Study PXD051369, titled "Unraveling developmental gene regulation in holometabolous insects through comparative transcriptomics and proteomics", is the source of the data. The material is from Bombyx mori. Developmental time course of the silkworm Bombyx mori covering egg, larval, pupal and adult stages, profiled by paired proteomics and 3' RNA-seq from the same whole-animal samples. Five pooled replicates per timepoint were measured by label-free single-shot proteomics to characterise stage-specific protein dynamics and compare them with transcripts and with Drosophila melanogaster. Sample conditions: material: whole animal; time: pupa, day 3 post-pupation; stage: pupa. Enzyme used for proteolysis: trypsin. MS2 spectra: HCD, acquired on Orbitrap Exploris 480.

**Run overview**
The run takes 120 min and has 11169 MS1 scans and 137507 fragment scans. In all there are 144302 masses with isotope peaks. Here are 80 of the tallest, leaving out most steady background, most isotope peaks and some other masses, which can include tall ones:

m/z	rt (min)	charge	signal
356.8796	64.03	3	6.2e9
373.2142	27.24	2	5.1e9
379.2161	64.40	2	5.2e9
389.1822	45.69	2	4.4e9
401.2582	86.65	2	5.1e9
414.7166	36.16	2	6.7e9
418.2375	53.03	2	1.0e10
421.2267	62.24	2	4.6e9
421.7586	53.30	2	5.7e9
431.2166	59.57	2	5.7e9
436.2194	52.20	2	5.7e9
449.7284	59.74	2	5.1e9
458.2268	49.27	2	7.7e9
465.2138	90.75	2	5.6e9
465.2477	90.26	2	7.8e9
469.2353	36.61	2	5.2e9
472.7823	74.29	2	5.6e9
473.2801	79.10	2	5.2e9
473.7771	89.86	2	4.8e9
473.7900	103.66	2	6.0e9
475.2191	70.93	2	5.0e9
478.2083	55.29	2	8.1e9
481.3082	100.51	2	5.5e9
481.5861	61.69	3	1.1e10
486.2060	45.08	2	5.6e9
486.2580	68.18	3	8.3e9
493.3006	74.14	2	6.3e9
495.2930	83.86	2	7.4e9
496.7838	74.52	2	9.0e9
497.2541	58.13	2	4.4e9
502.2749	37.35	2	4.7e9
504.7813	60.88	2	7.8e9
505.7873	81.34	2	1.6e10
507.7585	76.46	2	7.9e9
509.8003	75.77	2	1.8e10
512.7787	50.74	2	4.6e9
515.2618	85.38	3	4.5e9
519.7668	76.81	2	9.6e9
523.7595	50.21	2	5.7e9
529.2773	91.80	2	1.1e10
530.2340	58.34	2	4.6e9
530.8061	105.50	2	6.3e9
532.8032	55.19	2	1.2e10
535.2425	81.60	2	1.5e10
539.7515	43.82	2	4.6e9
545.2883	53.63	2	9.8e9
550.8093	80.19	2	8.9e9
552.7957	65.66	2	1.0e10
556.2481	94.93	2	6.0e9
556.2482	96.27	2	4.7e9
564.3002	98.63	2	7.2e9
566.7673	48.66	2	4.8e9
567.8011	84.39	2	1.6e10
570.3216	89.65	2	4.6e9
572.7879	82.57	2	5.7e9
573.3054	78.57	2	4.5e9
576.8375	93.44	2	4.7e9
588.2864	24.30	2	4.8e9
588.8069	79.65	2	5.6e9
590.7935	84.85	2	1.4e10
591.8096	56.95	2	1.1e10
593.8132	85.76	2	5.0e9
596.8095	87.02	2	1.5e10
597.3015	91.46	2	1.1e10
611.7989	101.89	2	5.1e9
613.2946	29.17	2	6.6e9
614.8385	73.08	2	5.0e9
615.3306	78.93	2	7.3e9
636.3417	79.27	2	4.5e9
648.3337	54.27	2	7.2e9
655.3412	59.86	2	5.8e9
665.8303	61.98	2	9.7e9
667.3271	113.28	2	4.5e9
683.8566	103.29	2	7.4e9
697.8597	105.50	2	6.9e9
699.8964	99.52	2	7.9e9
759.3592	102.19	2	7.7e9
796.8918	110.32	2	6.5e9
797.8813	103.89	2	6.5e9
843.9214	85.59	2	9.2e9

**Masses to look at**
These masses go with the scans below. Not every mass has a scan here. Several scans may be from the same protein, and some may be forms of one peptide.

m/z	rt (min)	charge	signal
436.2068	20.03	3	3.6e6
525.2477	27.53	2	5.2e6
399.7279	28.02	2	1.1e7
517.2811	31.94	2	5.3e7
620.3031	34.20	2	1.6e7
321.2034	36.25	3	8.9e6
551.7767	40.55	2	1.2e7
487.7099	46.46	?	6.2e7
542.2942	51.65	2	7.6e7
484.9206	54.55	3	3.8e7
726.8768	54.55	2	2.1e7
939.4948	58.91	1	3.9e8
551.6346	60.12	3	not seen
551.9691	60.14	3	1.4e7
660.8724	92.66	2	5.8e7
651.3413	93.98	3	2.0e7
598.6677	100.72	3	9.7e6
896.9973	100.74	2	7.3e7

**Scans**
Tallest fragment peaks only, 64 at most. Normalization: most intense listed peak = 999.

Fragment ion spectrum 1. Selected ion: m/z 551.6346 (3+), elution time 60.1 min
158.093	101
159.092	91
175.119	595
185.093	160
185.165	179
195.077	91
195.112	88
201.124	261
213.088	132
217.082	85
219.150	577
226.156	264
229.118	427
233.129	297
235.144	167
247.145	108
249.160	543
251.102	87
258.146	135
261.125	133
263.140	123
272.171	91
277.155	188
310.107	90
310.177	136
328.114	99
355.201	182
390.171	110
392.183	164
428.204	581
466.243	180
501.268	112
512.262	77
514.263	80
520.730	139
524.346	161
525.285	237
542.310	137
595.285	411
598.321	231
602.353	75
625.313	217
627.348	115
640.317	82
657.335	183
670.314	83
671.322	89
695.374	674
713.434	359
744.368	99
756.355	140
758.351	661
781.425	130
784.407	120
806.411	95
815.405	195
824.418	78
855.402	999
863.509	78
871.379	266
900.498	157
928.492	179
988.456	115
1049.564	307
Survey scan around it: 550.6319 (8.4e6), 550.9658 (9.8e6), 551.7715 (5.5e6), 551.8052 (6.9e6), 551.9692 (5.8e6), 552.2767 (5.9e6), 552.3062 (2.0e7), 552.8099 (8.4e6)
Best hit: LYVEVPKEPPPEQK [probable]
From: KETTIN (Bmkettin, Q8T103)
Interpreted peaks: 249.160 = a2 | 258.146 = y2-NH3 | 277.155 = b2 | 501.268 = y4 | 525.285 = y9²⁺ | 598.321 = y5 | 695.374 = y6 | 806.411 = y7-H2O | 824.418 = y7 | 1049.564 = y9

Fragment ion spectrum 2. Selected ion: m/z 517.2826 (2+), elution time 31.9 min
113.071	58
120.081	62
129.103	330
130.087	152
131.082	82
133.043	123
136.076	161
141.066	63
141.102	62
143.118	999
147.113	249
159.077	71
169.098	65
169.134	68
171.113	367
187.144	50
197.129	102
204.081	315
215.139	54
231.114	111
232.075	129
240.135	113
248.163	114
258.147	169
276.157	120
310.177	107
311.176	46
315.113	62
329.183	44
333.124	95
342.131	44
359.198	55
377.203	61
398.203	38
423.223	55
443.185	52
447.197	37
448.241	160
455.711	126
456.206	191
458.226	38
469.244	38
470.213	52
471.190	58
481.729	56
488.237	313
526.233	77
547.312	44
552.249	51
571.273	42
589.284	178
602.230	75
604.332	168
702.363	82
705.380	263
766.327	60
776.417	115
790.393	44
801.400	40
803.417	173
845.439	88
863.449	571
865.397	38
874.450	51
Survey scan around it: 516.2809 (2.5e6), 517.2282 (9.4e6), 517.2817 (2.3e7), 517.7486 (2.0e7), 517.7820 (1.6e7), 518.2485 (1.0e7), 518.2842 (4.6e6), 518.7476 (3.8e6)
Best hit: AVSATGVAETK [secure]
From: KETTIN (Bmkettin, Q8T103)
Interpreted peaks: 129.103 = y1-H2O | 130.087 = y1-NH3 | 131.082 = int(SA-CO) | 141.066 = int(SA-H2O) | 143.118 = a2 | 147.113 = y1 | 159.077 = int(SA) | 171.113 = b2 | 240.135 = b3-H2O | 248.163 = y2 | 258.147 = b3 | 311.176 = b4-H2O | 329.183 = b4 | 377.203 = y3 | 423.223 = y9-H2O²⁺ | 448.241 = y4 | 469.244 = b6-H2O | 547.312 = y5 | 604.332 = y6 | 705.380 = y7 | 776.417 = y8 | 845.439 = y9-H2O | 863.449 = y9
Looks chimeric with: C(cam)ATITPDEK/2 at m/z 517.75, with 232.075 = b2 | 276.157 = y2 | 333.124 = b3 | 488.237 = y4 | 589.284 = y5 | 803.417 = y7 | 874.450 = y8

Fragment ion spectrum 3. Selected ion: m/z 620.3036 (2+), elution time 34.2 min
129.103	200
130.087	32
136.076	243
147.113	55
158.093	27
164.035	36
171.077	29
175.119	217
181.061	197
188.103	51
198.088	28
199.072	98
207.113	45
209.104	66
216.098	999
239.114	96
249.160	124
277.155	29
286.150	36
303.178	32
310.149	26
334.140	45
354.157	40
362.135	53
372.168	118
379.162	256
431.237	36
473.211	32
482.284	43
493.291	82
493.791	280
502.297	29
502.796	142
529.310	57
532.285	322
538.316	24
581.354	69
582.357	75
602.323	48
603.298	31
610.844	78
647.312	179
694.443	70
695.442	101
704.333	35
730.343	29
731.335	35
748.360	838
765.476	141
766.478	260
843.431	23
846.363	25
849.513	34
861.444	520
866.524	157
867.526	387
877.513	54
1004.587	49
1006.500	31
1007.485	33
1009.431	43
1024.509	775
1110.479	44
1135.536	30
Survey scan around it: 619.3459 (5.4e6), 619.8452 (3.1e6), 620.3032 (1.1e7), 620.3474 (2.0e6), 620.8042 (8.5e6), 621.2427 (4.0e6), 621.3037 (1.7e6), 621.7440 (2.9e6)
Best hit: SQYITDTQQR [secure]
From: KETTIN (Bmkettin, Q8T103)
Interpreted peaks: 136.076 = Imm-Y | 158.093 = y1-NH3 | 175.119 = y1 | 188.103 = a2 | 198.088 = b2-H2O | 199.072 = b2-NH3 | 216.098 = b2 | 249.160 = int(YI-CO) | 277.155 = int(YI) | 286.150 = y2-NH3 | 303.178 = y2 | 362.135 = b3-NH3 | 379.162 = b3 | 431.237 = y3 | 532.285 = y4 | 647.312 = y5 | 730.343 = y6-H2O | 731.335 = y6-NH3 | 748.360 = y6 | 843.431 = y7-H2O | 861.444 = y7 | 1006.500 = y8-H2O | 1007.485 = y8-NH3 | 1024.509 = y8 | 1135.536 = y9-NH3
Looks chimeric with: YAHTAIVAHVR/2 at m/z 619.34, with 372.168 = b3 | 482.284 = y4 | 581.354 = y5 | 765.476 = y7 | 866.524 = y8

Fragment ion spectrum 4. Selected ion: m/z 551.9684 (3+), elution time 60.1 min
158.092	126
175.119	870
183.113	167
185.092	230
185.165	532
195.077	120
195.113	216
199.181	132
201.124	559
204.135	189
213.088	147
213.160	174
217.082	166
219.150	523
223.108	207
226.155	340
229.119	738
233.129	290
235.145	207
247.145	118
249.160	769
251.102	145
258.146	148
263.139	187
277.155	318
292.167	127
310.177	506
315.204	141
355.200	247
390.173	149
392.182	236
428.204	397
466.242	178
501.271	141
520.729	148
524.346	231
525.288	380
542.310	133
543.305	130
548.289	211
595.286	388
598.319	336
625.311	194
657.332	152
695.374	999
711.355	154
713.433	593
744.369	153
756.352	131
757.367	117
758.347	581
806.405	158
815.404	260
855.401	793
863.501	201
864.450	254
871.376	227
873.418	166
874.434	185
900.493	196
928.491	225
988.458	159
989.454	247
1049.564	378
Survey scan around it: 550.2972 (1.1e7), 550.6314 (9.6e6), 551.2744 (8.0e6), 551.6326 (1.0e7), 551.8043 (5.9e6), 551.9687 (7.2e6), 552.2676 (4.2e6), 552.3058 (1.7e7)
Best hit: LYVEVPKEPPPEQK picked at isotope +1 [probable]
From: KETTIN (Bmkettin, Q8T103)
Interpreted peaks: 249.160 = a2 | 258.146 = y2-NH3 | 277.155 = b2 | 501.271 = y4 | 525.288 = y9²⁺ | 598.319 = y5 | 695.374 = y6 | 806.405 = y7-H2O | 1049.564 = y9

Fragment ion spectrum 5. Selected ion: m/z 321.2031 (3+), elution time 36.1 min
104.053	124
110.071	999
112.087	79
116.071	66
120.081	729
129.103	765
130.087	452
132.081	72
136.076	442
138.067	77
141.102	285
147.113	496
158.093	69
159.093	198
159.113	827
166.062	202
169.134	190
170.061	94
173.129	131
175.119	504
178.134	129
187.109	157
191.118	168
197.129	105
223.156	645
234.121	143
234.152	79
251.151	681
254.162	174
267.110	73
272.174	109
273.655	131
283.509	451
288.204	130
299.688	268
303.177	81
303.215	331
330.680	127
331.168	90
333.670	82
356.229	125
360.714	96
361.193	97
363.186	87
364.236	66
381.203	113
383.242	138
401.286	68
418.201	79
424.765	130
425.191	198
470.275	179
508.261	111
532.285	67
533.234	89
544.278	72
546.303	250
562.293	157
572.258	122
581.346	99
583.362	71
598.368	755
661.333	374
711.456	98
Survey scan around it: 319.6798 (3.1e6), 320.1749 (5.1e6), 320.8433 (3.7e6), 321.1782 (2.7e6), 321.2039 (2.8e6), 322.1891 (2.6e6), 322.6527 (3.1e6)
Best hit: LHLPRPTK [secure]
From: KETTIN (Bmkettin, Q8T103)
Interpreted peaks: 110.071 = Imm-H | 112.087 = Imm-R-NH3 | 116.071 = y2-NH3²⁺ | 129.103 = y1-H2O | 130.087 = y1-NH3 | 147.113 = y1 | 223.156 = a2 | 251.151 = b2 | 283.509 = y7³⁺ | 299.688 = y5²⁺ | 356.229 = y6²⁺ | 364.236 = b3 | 581.346 = y5-NH3 | 598.368 = y5 | 711.456 = y6

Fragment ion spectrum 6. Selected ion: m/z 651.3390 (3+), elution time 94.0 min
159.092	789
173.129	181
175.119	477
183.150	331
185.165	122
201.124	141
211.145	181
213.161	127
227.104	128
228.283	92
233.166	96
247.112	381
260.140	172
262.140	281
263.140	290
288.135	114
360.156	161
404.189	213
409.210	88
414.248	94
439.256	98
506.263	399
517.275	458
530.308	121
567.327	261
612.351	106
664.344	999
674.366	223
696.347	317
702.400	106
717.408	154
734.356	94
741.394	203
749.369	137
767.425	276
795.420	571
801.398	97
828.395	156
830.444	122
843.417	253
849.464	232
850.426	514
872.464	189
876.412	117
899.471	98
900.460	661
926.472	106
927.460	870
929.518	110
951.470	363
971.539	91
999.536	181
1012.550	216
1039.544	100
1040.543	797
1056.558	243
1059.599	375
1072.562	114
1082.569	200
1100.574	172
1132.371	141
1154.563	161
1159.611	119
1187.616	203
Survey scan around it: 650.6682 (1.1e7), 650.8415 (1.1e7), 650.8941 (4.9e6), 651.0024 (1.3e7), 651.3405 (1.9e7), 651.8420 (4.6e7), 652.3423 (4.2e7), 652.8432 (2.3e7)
Best hit: VTGRPYPEVTWFINDR picked at isotope +2 [secure]
From: KETTIN (Bmkettin, Q8T103)
Interpreted peaks: 159.092 = Imm-W | 173.129 = a2 | 175.119 = y1 | 201.124 = b2 | 404.189 = y3 | 414.248 = b4 | 517.275 = y4 | 664.344 = y5 | 674.366 = b6 | 850.426 = y6 | 872.464 = a8 | 900.460 = b8 | 951.470 = y7 | 971.539 = a9 | 999.536 = b9 | 1082.569 = b10-H2O | 1100.574 = b10

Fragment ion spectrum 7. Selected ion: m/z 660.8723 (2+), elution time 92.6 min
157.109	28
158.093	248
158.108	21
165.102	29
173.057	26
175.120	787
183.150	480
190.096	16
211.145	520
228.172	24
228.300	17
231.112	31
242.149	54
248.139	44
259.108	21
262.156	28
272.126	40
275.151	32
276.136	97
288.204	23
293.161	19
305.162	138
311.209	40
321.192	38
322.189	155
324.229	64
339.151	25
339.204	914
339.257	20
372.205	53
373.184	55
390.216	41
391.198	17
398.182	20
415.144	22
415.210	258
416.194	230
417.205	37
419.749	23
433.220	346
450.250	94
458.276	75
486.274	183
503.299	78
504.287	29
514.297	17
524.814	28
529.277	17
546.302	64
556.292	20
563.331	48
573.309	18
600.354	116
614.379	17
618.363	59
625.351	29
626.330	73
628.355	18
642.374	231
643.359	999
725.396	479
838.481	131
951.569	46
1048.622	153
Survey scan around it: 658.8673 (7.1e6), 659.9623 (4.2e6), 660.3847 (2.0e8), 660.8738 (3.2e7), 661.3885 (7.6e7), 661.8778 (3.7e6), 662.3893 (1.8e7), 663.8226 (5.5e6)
Best hit: DGVPIIPNPELR picked at isotope +1 [secure]
From: KETTIN (Bmkettin, Q8T103)
Interpreted peaks: 157.109 = y1-H2O | 158.093 = y1-NH3 | 173.057 = b2 | 175.120 = y1 | 272.126 = b3 | 288.204 = y2 | 324.229 = int(PII) | 419.749 = y7²⁺ | 514.297 = y4 | 524.814 = y9²⁺ | 628.355 = y5 | 725.396 = y6 | 838.481 = y7 | 951.569 = y8 | 1048.622 = y9

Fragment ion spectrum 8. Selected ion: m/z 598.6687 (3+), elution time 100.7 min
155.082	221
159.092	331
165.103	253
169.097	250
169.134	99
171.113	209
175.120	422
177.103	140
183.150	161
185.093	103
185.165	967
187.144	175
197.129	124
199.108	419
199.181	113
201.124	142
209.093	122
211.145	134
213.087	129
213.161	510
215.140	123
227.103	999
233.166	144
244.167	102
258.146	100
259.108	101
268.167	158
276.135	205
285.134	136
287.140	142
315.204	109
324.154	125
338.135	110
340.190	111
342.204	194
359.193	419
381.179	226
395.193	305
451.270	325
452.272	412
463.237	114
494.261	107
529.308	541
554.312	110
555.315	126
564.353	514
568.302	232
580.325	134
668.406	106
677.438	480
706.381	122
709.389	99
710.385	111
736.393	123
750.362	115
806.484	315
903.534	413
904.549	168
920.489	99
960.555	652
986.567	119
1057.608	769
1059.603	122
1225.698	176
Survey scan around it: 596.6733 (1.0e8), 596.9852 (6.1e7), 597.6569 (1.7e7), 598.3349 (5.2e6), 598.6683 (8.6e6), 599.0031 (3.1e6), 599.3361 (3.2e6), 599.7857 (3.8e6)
Best hit: VIEPEPAPGPEIIYLR picked at isotope +1 [secure]
From: KETTIN (Bmkettin, Q8T103)
Interpreted peaks: 155.082 = int(PG) | 169.097 = int(PA) | 175.120 = y1 | 185.165 = a2 | 199.108 = int(EP-CO) | 209.093 = int(EP-H2O) | 213.161 = b2 | 227.103 = int(EP) | 324.154 = int(PEP) | 340.190 = int(IEP) | 342.204 = b3 | 381.179 = int(PGPE) | 395.193 = int(PEPA) | 451.270 = y3 | 452.272 = y7²⁺ | 494.261 = int(PGPEI) | 529.308 = y9²⁺ | 564.353 = y4 | 568.302 = b5 | 677.438 = y5 | 736.393 = b7 | 806.484 = y6 | 903.534 = y7 | 960.555 = y8 | 1057.608 = y9 | 1225.698 = y11

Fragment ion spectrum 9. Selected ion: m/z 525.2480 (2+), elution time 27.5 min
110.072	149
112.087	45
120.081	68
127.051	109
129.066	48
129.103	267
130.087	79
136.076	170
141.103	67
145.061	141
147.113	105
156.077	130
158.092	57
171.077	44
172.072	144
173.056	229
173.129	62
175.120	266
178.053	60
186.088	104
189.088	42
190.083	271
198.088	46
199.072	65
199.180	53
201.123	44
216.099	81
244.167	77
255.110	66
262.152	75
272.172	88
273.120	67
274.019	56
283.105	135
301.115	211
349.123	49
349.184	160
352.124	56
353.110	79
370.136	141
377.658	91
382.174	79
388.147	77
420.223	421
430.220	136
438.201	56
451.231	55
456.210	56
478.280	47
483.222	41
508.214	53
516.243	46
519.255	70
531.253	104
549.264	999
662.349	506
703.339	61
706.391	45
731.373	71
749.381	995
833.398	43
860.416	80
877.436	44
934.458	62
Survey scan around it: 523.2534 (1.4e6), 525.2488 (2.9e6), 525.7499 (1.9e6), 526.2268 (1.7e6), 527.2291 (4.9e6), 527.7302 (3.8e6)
Best hit: N(deam)GQSIEASSR [secure]
From: KETTIN (Bmkettin, Q8T103)
Interpreted peaks: 112.087 = Imm-R-NH3 | 145.061 = a2 | 158.092 = y1-NH3 | 173.056 = b2 | 173.129 = int(SI-CO) | 175.120 = y1 | 186.088 = int(GQ) | 198.088 = int(QS-H2O) | 201.123 = int(SI) | 216.099 = int(QS) | 262.152 = y2 | 273.120 = a3 | 283.105 = b3-H2O | 301.115 = b3 | 349.184 = y3 | 370.136 = b4-H2O | 388.147 = b4 | 420.223 = y4 | 430.220 = y8-H2O²⁺ | 483.222 = b5-H2O | 516.243 = precursor-H2O²⁺ | 531.253 = y5-H2O | 549.264 = y5 | 662.349 = y6 | 731.373 = y7-H2O | 749.381 = y7 | 860.416 = y8-NH3 | 877.436 = y8 | 934.458 = y9

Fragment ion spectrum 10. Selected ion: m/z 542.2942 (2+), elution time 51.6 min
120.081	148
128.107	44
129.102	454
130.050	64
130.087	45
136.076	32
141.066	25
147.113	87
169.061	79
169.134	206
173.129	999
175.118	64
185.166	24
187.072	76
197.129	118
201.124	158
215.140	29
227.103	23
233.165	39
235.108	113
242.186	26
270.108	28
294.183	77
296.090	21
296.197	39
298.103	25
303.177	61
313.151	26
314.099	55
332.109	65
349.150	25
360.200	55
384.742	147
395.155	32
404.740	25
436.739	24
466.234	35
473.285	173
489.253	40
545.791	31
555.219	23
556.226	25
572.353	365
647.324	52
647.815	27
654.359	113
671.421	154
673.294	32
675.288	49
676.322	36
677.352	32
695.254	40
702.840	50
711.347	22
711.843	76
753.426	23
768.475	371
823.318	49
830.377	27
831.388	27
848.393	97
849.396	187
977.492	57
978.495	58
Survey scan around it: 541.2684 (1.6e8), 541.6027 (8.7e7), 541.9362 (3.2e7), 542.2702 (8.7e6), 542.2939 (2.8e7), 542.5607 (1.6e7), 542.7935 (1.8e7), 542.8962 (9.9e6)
Best hit: EGEPVVLNAR [secure]
From: KETTIN (Bmkettin, Q8T103)
Interpreted peaks: 169.061 = b2-H2O | 175.118 = y1 | 187.072 = b2 | 296.197 = int(PVV) | 298.103 = b3-H2O | 360.200 = y3 | 384.742 = y7²⁺ | 395.155 = b4-H2O | 473.285 = y4 | 572.353 = y5 | 671.421 = y6 | 768.475 = y7

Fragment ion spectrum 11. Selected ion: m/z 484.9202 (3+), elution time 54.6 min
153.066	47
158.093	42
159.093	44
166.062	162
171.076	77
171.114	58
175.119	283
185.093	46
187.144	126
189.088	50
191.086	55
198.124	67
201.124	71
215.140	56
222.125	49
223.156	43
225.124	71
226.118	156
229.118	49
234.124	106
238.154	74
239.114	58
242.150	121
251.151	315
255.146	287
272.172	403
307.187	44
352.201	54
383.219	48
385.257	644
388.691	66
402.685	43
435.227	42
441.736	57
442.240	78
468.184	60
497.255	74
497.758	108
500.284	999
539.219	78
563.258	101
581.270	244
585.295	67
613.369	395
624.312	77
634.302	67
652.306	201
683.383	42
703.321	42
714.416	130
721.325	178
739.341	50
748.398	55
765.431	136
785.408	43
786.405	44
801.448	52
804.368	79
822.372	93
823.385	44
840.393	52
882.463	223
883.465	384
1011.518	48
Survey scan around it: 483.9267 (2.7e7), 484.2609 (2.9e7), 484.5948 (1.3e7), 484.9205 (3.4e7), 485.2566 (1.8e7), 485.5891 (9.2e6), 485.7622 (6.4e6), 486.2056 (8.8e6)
Best hit: IHTDGGASTLDIPR [secure]
From: KETTIN (Bmkettin, Q8T103)
Interpreted peaks: 158.093 = y1-NH3 | 171.076 = int(ST-H2O) | 175.119 = y1 | 187.144 = int(TL-CO) | 189.088 = int(ST) | 201.124 = int(LD-CO) | 215.140 = int(TL) | 223.156 = a2 | 229.118 = int(LD) | 239.114 = int(HT) | 251.151 = b2 | 255.146 = y2-NH3 | 272.172 = y2 | 307.187 = y5²⁺ | 352.201 = b3 | 385.257 = y3 | 500.284 = y4 | 563.258 = b6-H2O | 581.270 = b6 | 613.369 = y5 | 624.312 = a7 | 634.302 = b7-H2O | 652.306 = b7 | 714.416 = y6 | 721.325 = b8-H2O | 739.341 = b8 | 801.448 = y7 | 822.372 = b9-H2O | 840.393 = b9

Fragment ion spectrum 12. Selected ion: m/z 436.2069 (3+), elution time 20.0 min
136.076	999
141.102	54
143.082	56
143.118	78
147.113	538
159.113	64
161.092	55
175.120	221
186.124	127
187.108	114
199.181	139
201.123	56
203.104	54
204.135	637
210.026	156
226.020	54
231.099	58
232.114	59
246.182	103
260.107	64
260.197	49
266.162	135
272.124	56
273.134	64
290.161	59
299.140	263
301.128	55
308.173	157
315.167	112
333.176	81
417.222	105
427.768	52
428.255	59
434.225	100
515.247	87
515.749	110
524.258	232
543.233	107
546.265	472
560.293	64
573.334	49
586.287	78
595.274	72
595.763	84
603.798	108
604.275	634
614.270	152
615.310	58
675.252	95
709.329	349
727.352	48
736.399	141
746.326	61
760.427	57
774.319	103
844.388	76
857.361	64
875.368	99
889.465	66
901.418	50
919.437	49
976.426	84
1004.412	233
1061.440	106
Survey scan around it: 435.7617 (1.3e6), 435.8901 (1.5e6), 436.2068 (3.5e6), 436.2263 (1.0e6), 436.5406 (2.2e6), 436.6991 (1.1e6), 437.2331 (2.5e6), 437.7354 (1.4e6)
Best hit: VC(cam)QDRDVTEGK [secure]
From: KETTIN (Bmkettin, Q8T103)
Interpreted peaks: 147.113 = y1 | 186.124 = y2-H2O | 187.108 = y2-NH3 | 204.135 = y2 | 232.114 = a2 | 260.107 = b2 | 315.167 = y3-H2O | 333.176 = y3 | 434.225 = y4 | 515.247 = y9-H2O²⁺ | 515.749 = y9-NH3²⁺ | 524.258 = y9²⁺ | 595.274 = y10-H2O²⁺ | 595.763 = y10-NH3²⁺ | 604.275 = y10²⁺ | 746.326 = a6 | 774.319 = b6

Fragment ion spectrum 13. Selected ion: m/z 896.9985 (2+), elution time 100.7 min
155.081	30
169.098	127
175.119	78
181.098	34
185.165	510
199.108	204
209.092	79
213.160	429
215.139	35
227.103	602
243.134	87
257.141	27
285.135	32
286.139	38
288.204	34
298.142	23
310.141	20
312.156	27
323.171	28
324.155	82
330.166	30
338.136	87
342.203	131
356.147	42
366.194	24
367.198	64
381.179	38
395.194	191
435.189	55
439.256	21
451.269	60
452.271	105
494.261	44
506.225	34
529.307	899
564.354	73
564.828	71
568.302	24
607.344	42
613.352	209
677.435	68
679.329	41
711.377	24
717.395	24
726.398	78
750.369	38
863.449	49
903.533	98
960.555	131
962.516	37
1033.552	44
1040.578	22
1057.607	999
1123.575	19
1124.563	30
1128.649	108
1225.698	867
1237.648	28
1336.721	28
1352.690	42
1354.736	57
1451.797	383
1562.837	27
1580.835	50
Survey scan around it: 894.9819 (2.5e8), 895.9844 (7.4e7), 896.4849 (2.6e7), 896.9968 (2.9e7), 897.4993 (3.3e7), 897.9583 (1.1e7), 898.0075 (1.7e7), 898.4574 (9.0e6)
Best hit: VIEPEPAPGPEIIYLR [secure]
From: KETTIN (Bmkettin, Q8T103)
Interpreted peaks: 155.081 = int(PG) | 169.098 = int(PA) | 175.119 = y1 | 185.165 = a2 | 199.108 = int(EP-CO) | 209.092 = int(EP-H2O) | 213.160 = b2 | 215.139 = int(IE-CO) | 227.103 = int(EP) | 243.134 = int(IE) | 288.204 = y2 | 298.142 = int(EPA) | 323.171 = int(PAPG) | 324.155 = int(PEP) | 338.136 = int(EPE-H2O) | 342.203 = b3 | 356.147 = int(EPE) | 381.179 = int(PGPE) | 395.194 = int(PEPA) | 439.256 = b4 | 451.269 = y3 | 494.261 = int(PGPEI) | 529.307 = y9²⁺ | 564.354 = y4 | 564.828 = y10²⁺ | 568.302 = b5 | 607.344 = int(PGPEII) | 613.352 = y11²⁺ | 677.435 = y5 | 717.395 = y13-H2O²⁺ | 726.398 = y13²⁺ | 903.533 = y7 | 960.555 = y8 | 1040.578 = y9-NH3 | 1057.607 = y9 | 1128.649 = y10 | 1225.698 = y11 | 1336.721 = y12-H2O | 1354.736 = y12 | 1451.797 = y13 | 1562.837 = y14-H2O | 1580.835 = y14

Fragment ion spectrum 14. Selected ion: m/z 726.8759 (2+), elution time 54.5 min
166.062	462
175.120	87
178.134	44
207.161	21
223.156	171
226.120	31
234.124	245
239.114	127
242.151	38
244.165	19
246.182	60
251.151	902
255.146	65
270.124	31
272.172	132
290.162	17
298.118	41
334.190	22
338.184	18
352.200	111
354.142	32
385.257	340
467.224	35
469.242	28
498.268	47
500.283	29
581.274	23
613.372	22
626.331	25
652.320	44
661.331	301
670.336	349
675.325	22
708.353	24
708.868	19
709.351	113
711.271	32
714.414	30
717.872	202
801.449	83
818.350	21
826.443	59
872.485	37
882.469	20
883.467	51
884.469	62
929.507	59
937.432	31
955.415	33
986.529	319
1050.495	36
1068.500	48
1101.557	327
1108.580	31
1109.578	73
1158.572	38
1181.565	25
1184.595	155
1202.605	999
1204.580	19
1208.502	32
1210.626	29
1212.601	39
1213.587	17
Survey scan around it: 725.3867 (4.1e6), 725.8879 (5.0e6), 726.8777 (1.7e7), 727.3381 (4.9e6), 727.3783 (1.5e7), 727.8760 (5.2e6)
Same neutral mass as scan 11, at another charge and at about the same time. The peaks in common include scan 11's b6, y1, y2, y3, y4, y5, y6 and y7.
Best hit: IHTDGGASTLDIPR [secure]
From: KETTIN (Bmkettin, Q8T103)
Interpreted peaks: 175.120 = y1 | 223.156 = a2 | 239.114 = int(HT) | 251.151 = b2 | 255.146 = y2-NH3 | 272.172 = y2 | 334.190 = b3-H2O | 352.200 = b3 | 354.142 = int(HTD) | 385.257 = y3 | 467.224 = b4 | 500.283 = y4 | 581.274 = b6 | 613.372 = y5 | 661.331 = y13-H2O²⁺ | 670.336 = y13²⁺ | 714.414 = y6 | 717.872 = precursor-H2O²⁺ | 801.449 = y7 | 872.485 = y8 | 929.507 = y9 | 986.529 = y10 | 1050.495 = b11-H2O | 1068.500 = b11 | 1101.557 = y11 | 1184.595 = y12-H2O | 1202.605 = y12

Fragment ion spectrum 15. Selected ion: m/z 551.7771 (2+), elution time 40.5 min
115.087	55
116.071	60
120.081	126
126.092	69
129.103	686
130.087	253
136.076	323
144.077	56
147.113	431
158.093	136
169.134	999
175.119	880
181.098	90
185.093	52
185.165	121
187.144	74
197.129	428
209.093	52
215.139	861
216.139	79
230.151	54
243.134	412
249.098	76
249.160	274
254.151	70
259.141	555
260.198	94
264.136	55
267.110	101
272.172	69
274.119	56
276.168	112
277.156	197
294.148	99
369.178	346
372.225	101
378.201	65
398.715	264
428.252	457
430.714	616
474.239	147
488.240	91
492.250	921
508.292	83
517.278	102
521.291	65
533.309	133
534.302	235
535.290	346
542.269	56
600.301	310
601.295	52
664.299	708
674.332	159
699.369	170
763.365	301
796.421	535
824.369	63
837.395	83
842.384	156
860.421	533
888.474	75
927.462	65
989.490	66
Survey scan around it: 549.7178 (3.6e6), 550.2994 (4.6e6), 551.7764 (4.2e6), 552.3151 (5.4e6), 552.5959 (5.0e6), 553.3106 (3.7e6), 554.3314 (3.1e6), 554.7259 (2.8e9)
Best hit: IEPVGDPTM(ox)K [secure]
From: KETTIN (Bmkettin, Q8T103)
Interpreted peaks: 129.103 = y1-H2O | 130.087 = y1-NH3 | 147.113 = y1 | 215.139 = a2 | 230.151 = y2-CH4SO | 243.134 = b2 | 254.151 = int(PVG) | 294.148 = y2 | 369.178 = int(PVGD) | 398.715 = y8-CH4SO²⁺ | 428.252 = y4-CH4SO | 430.714 = y8²⁺ | 474.239 = y4-H2O | 492.250 = y4 | 600.301 = y6-CH4SO | 664.299 = y6 | 699.369 = y7-CH4SO | 763.365 = y7 | 796.421 = y8-CH4SO | 860.421 = y8

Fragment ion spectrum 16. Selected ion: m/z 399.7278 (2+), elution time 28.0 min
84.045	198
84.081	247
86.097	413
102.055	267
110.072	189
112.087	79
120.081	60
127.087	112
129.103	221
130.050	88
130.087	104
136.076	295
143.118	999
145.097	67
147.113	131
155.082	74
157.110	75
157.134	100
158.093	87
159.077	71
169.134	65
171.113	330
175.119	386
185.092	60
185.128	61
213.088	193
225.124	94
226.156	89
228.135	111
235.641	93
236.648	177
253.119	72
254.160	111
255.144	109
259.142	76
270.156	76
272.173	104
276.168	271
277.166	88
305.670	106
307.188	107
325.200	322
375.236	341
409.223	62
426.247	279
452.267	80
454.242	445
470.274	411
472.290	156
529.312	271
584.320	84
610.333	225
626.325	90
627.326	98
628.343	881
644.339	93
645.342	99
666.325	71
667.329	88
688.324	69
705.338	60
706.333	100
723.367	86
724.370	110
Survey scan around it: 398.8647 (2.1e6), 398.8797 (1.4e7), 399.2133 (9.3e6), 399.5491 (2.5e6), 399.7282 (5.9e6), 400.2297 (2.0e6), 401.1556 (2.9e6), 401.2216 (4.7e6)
Best hit: AVGTPTPR [secure]
From: KETTIN (Bmkettin, Q8T103)
Interpreted peaks: 112.087 = Imm-R-NH3 | 143.118 = a2 | 157.110 = y1-H2O | 158.093 = y1-NH3 | 171.113 = b2 | 175.119 = y1 | 228.135 = b3 | 235.641 = y4²⁺ | 255.144 = y2-NH3 | 272.173 = y2 | 305.670 = y6-H2O²⁺ | 452.267 = y4-H2O | 470.274 = y4 | 610.333 = y6-H2O | 628.343 = y6
Looks chimeric with: RPAEPDGPVTR/3 at m/z 398.88, with 254.160 = b2 | 276.168 = y2 | 325.200 = b3 | 375.236 = y3 | 454.242 = b4 | 472.290 = y4 | 529.312 = y5 | 644.339 = y6 | 666.325 = b6

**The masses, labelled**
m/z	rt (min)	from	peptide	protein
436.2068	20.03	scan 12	VC(cam)QDRDVTEGK	Bmkettin
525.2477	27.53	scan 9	N(deam)GQSIEASSR	Bmkettin
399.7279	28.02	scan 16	AVGTPTPR	Bmkettin
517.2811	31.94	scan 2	AVSATGVAETK	Bmkettin
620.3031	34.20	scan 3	SQYITDTQQR	Bmkettin
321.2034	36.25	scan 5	LHLPRPTK	Bmkettin
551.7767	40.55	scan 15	IEPVGDPTM(ox)K	Bmkettin
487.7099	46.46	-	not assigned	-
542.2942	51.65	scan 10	EGEPVVLNAR	Bmkettin
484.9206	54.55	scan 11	IHTDGGASTLDIPR	Bmkettin
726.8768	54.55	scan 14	IHTDGGASTLDIPR	Bmkettin
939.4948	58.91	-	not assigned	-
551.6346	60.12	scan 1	LYVEVPKEPPPEQK	Bmkettin
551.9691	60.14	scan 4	LYVEVPKEPPPEQK picked at isotope +1	Bmkettin
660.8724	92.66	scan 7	DGVPIIPNPELR picked at isotope +1	Bmkettin
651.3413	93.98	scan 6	VTGRPYPEVTWFINDR picked at isotope +2	Bmkettin
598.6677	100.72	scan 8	VIEPEPAPGPEIIYLR picked at isotope +1	Bmkettin
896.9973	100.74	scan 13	VIEPEPAPGPEIIYLR	Bmkettin

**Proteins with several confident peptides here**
- Scans 1, 2, 3, 4, 5, 6, 7, 8, 9, 10, 11, 12, 13, 14, 15 and 16: 13 peptides of KETTIN (Bmkettin, Q8T103). These scans cover residues 368-377, 397-407, 415-430, 504-521, 527-552, 578-591, 593-616, 660-669, 675-684 and 713-723 of its 4816 residues.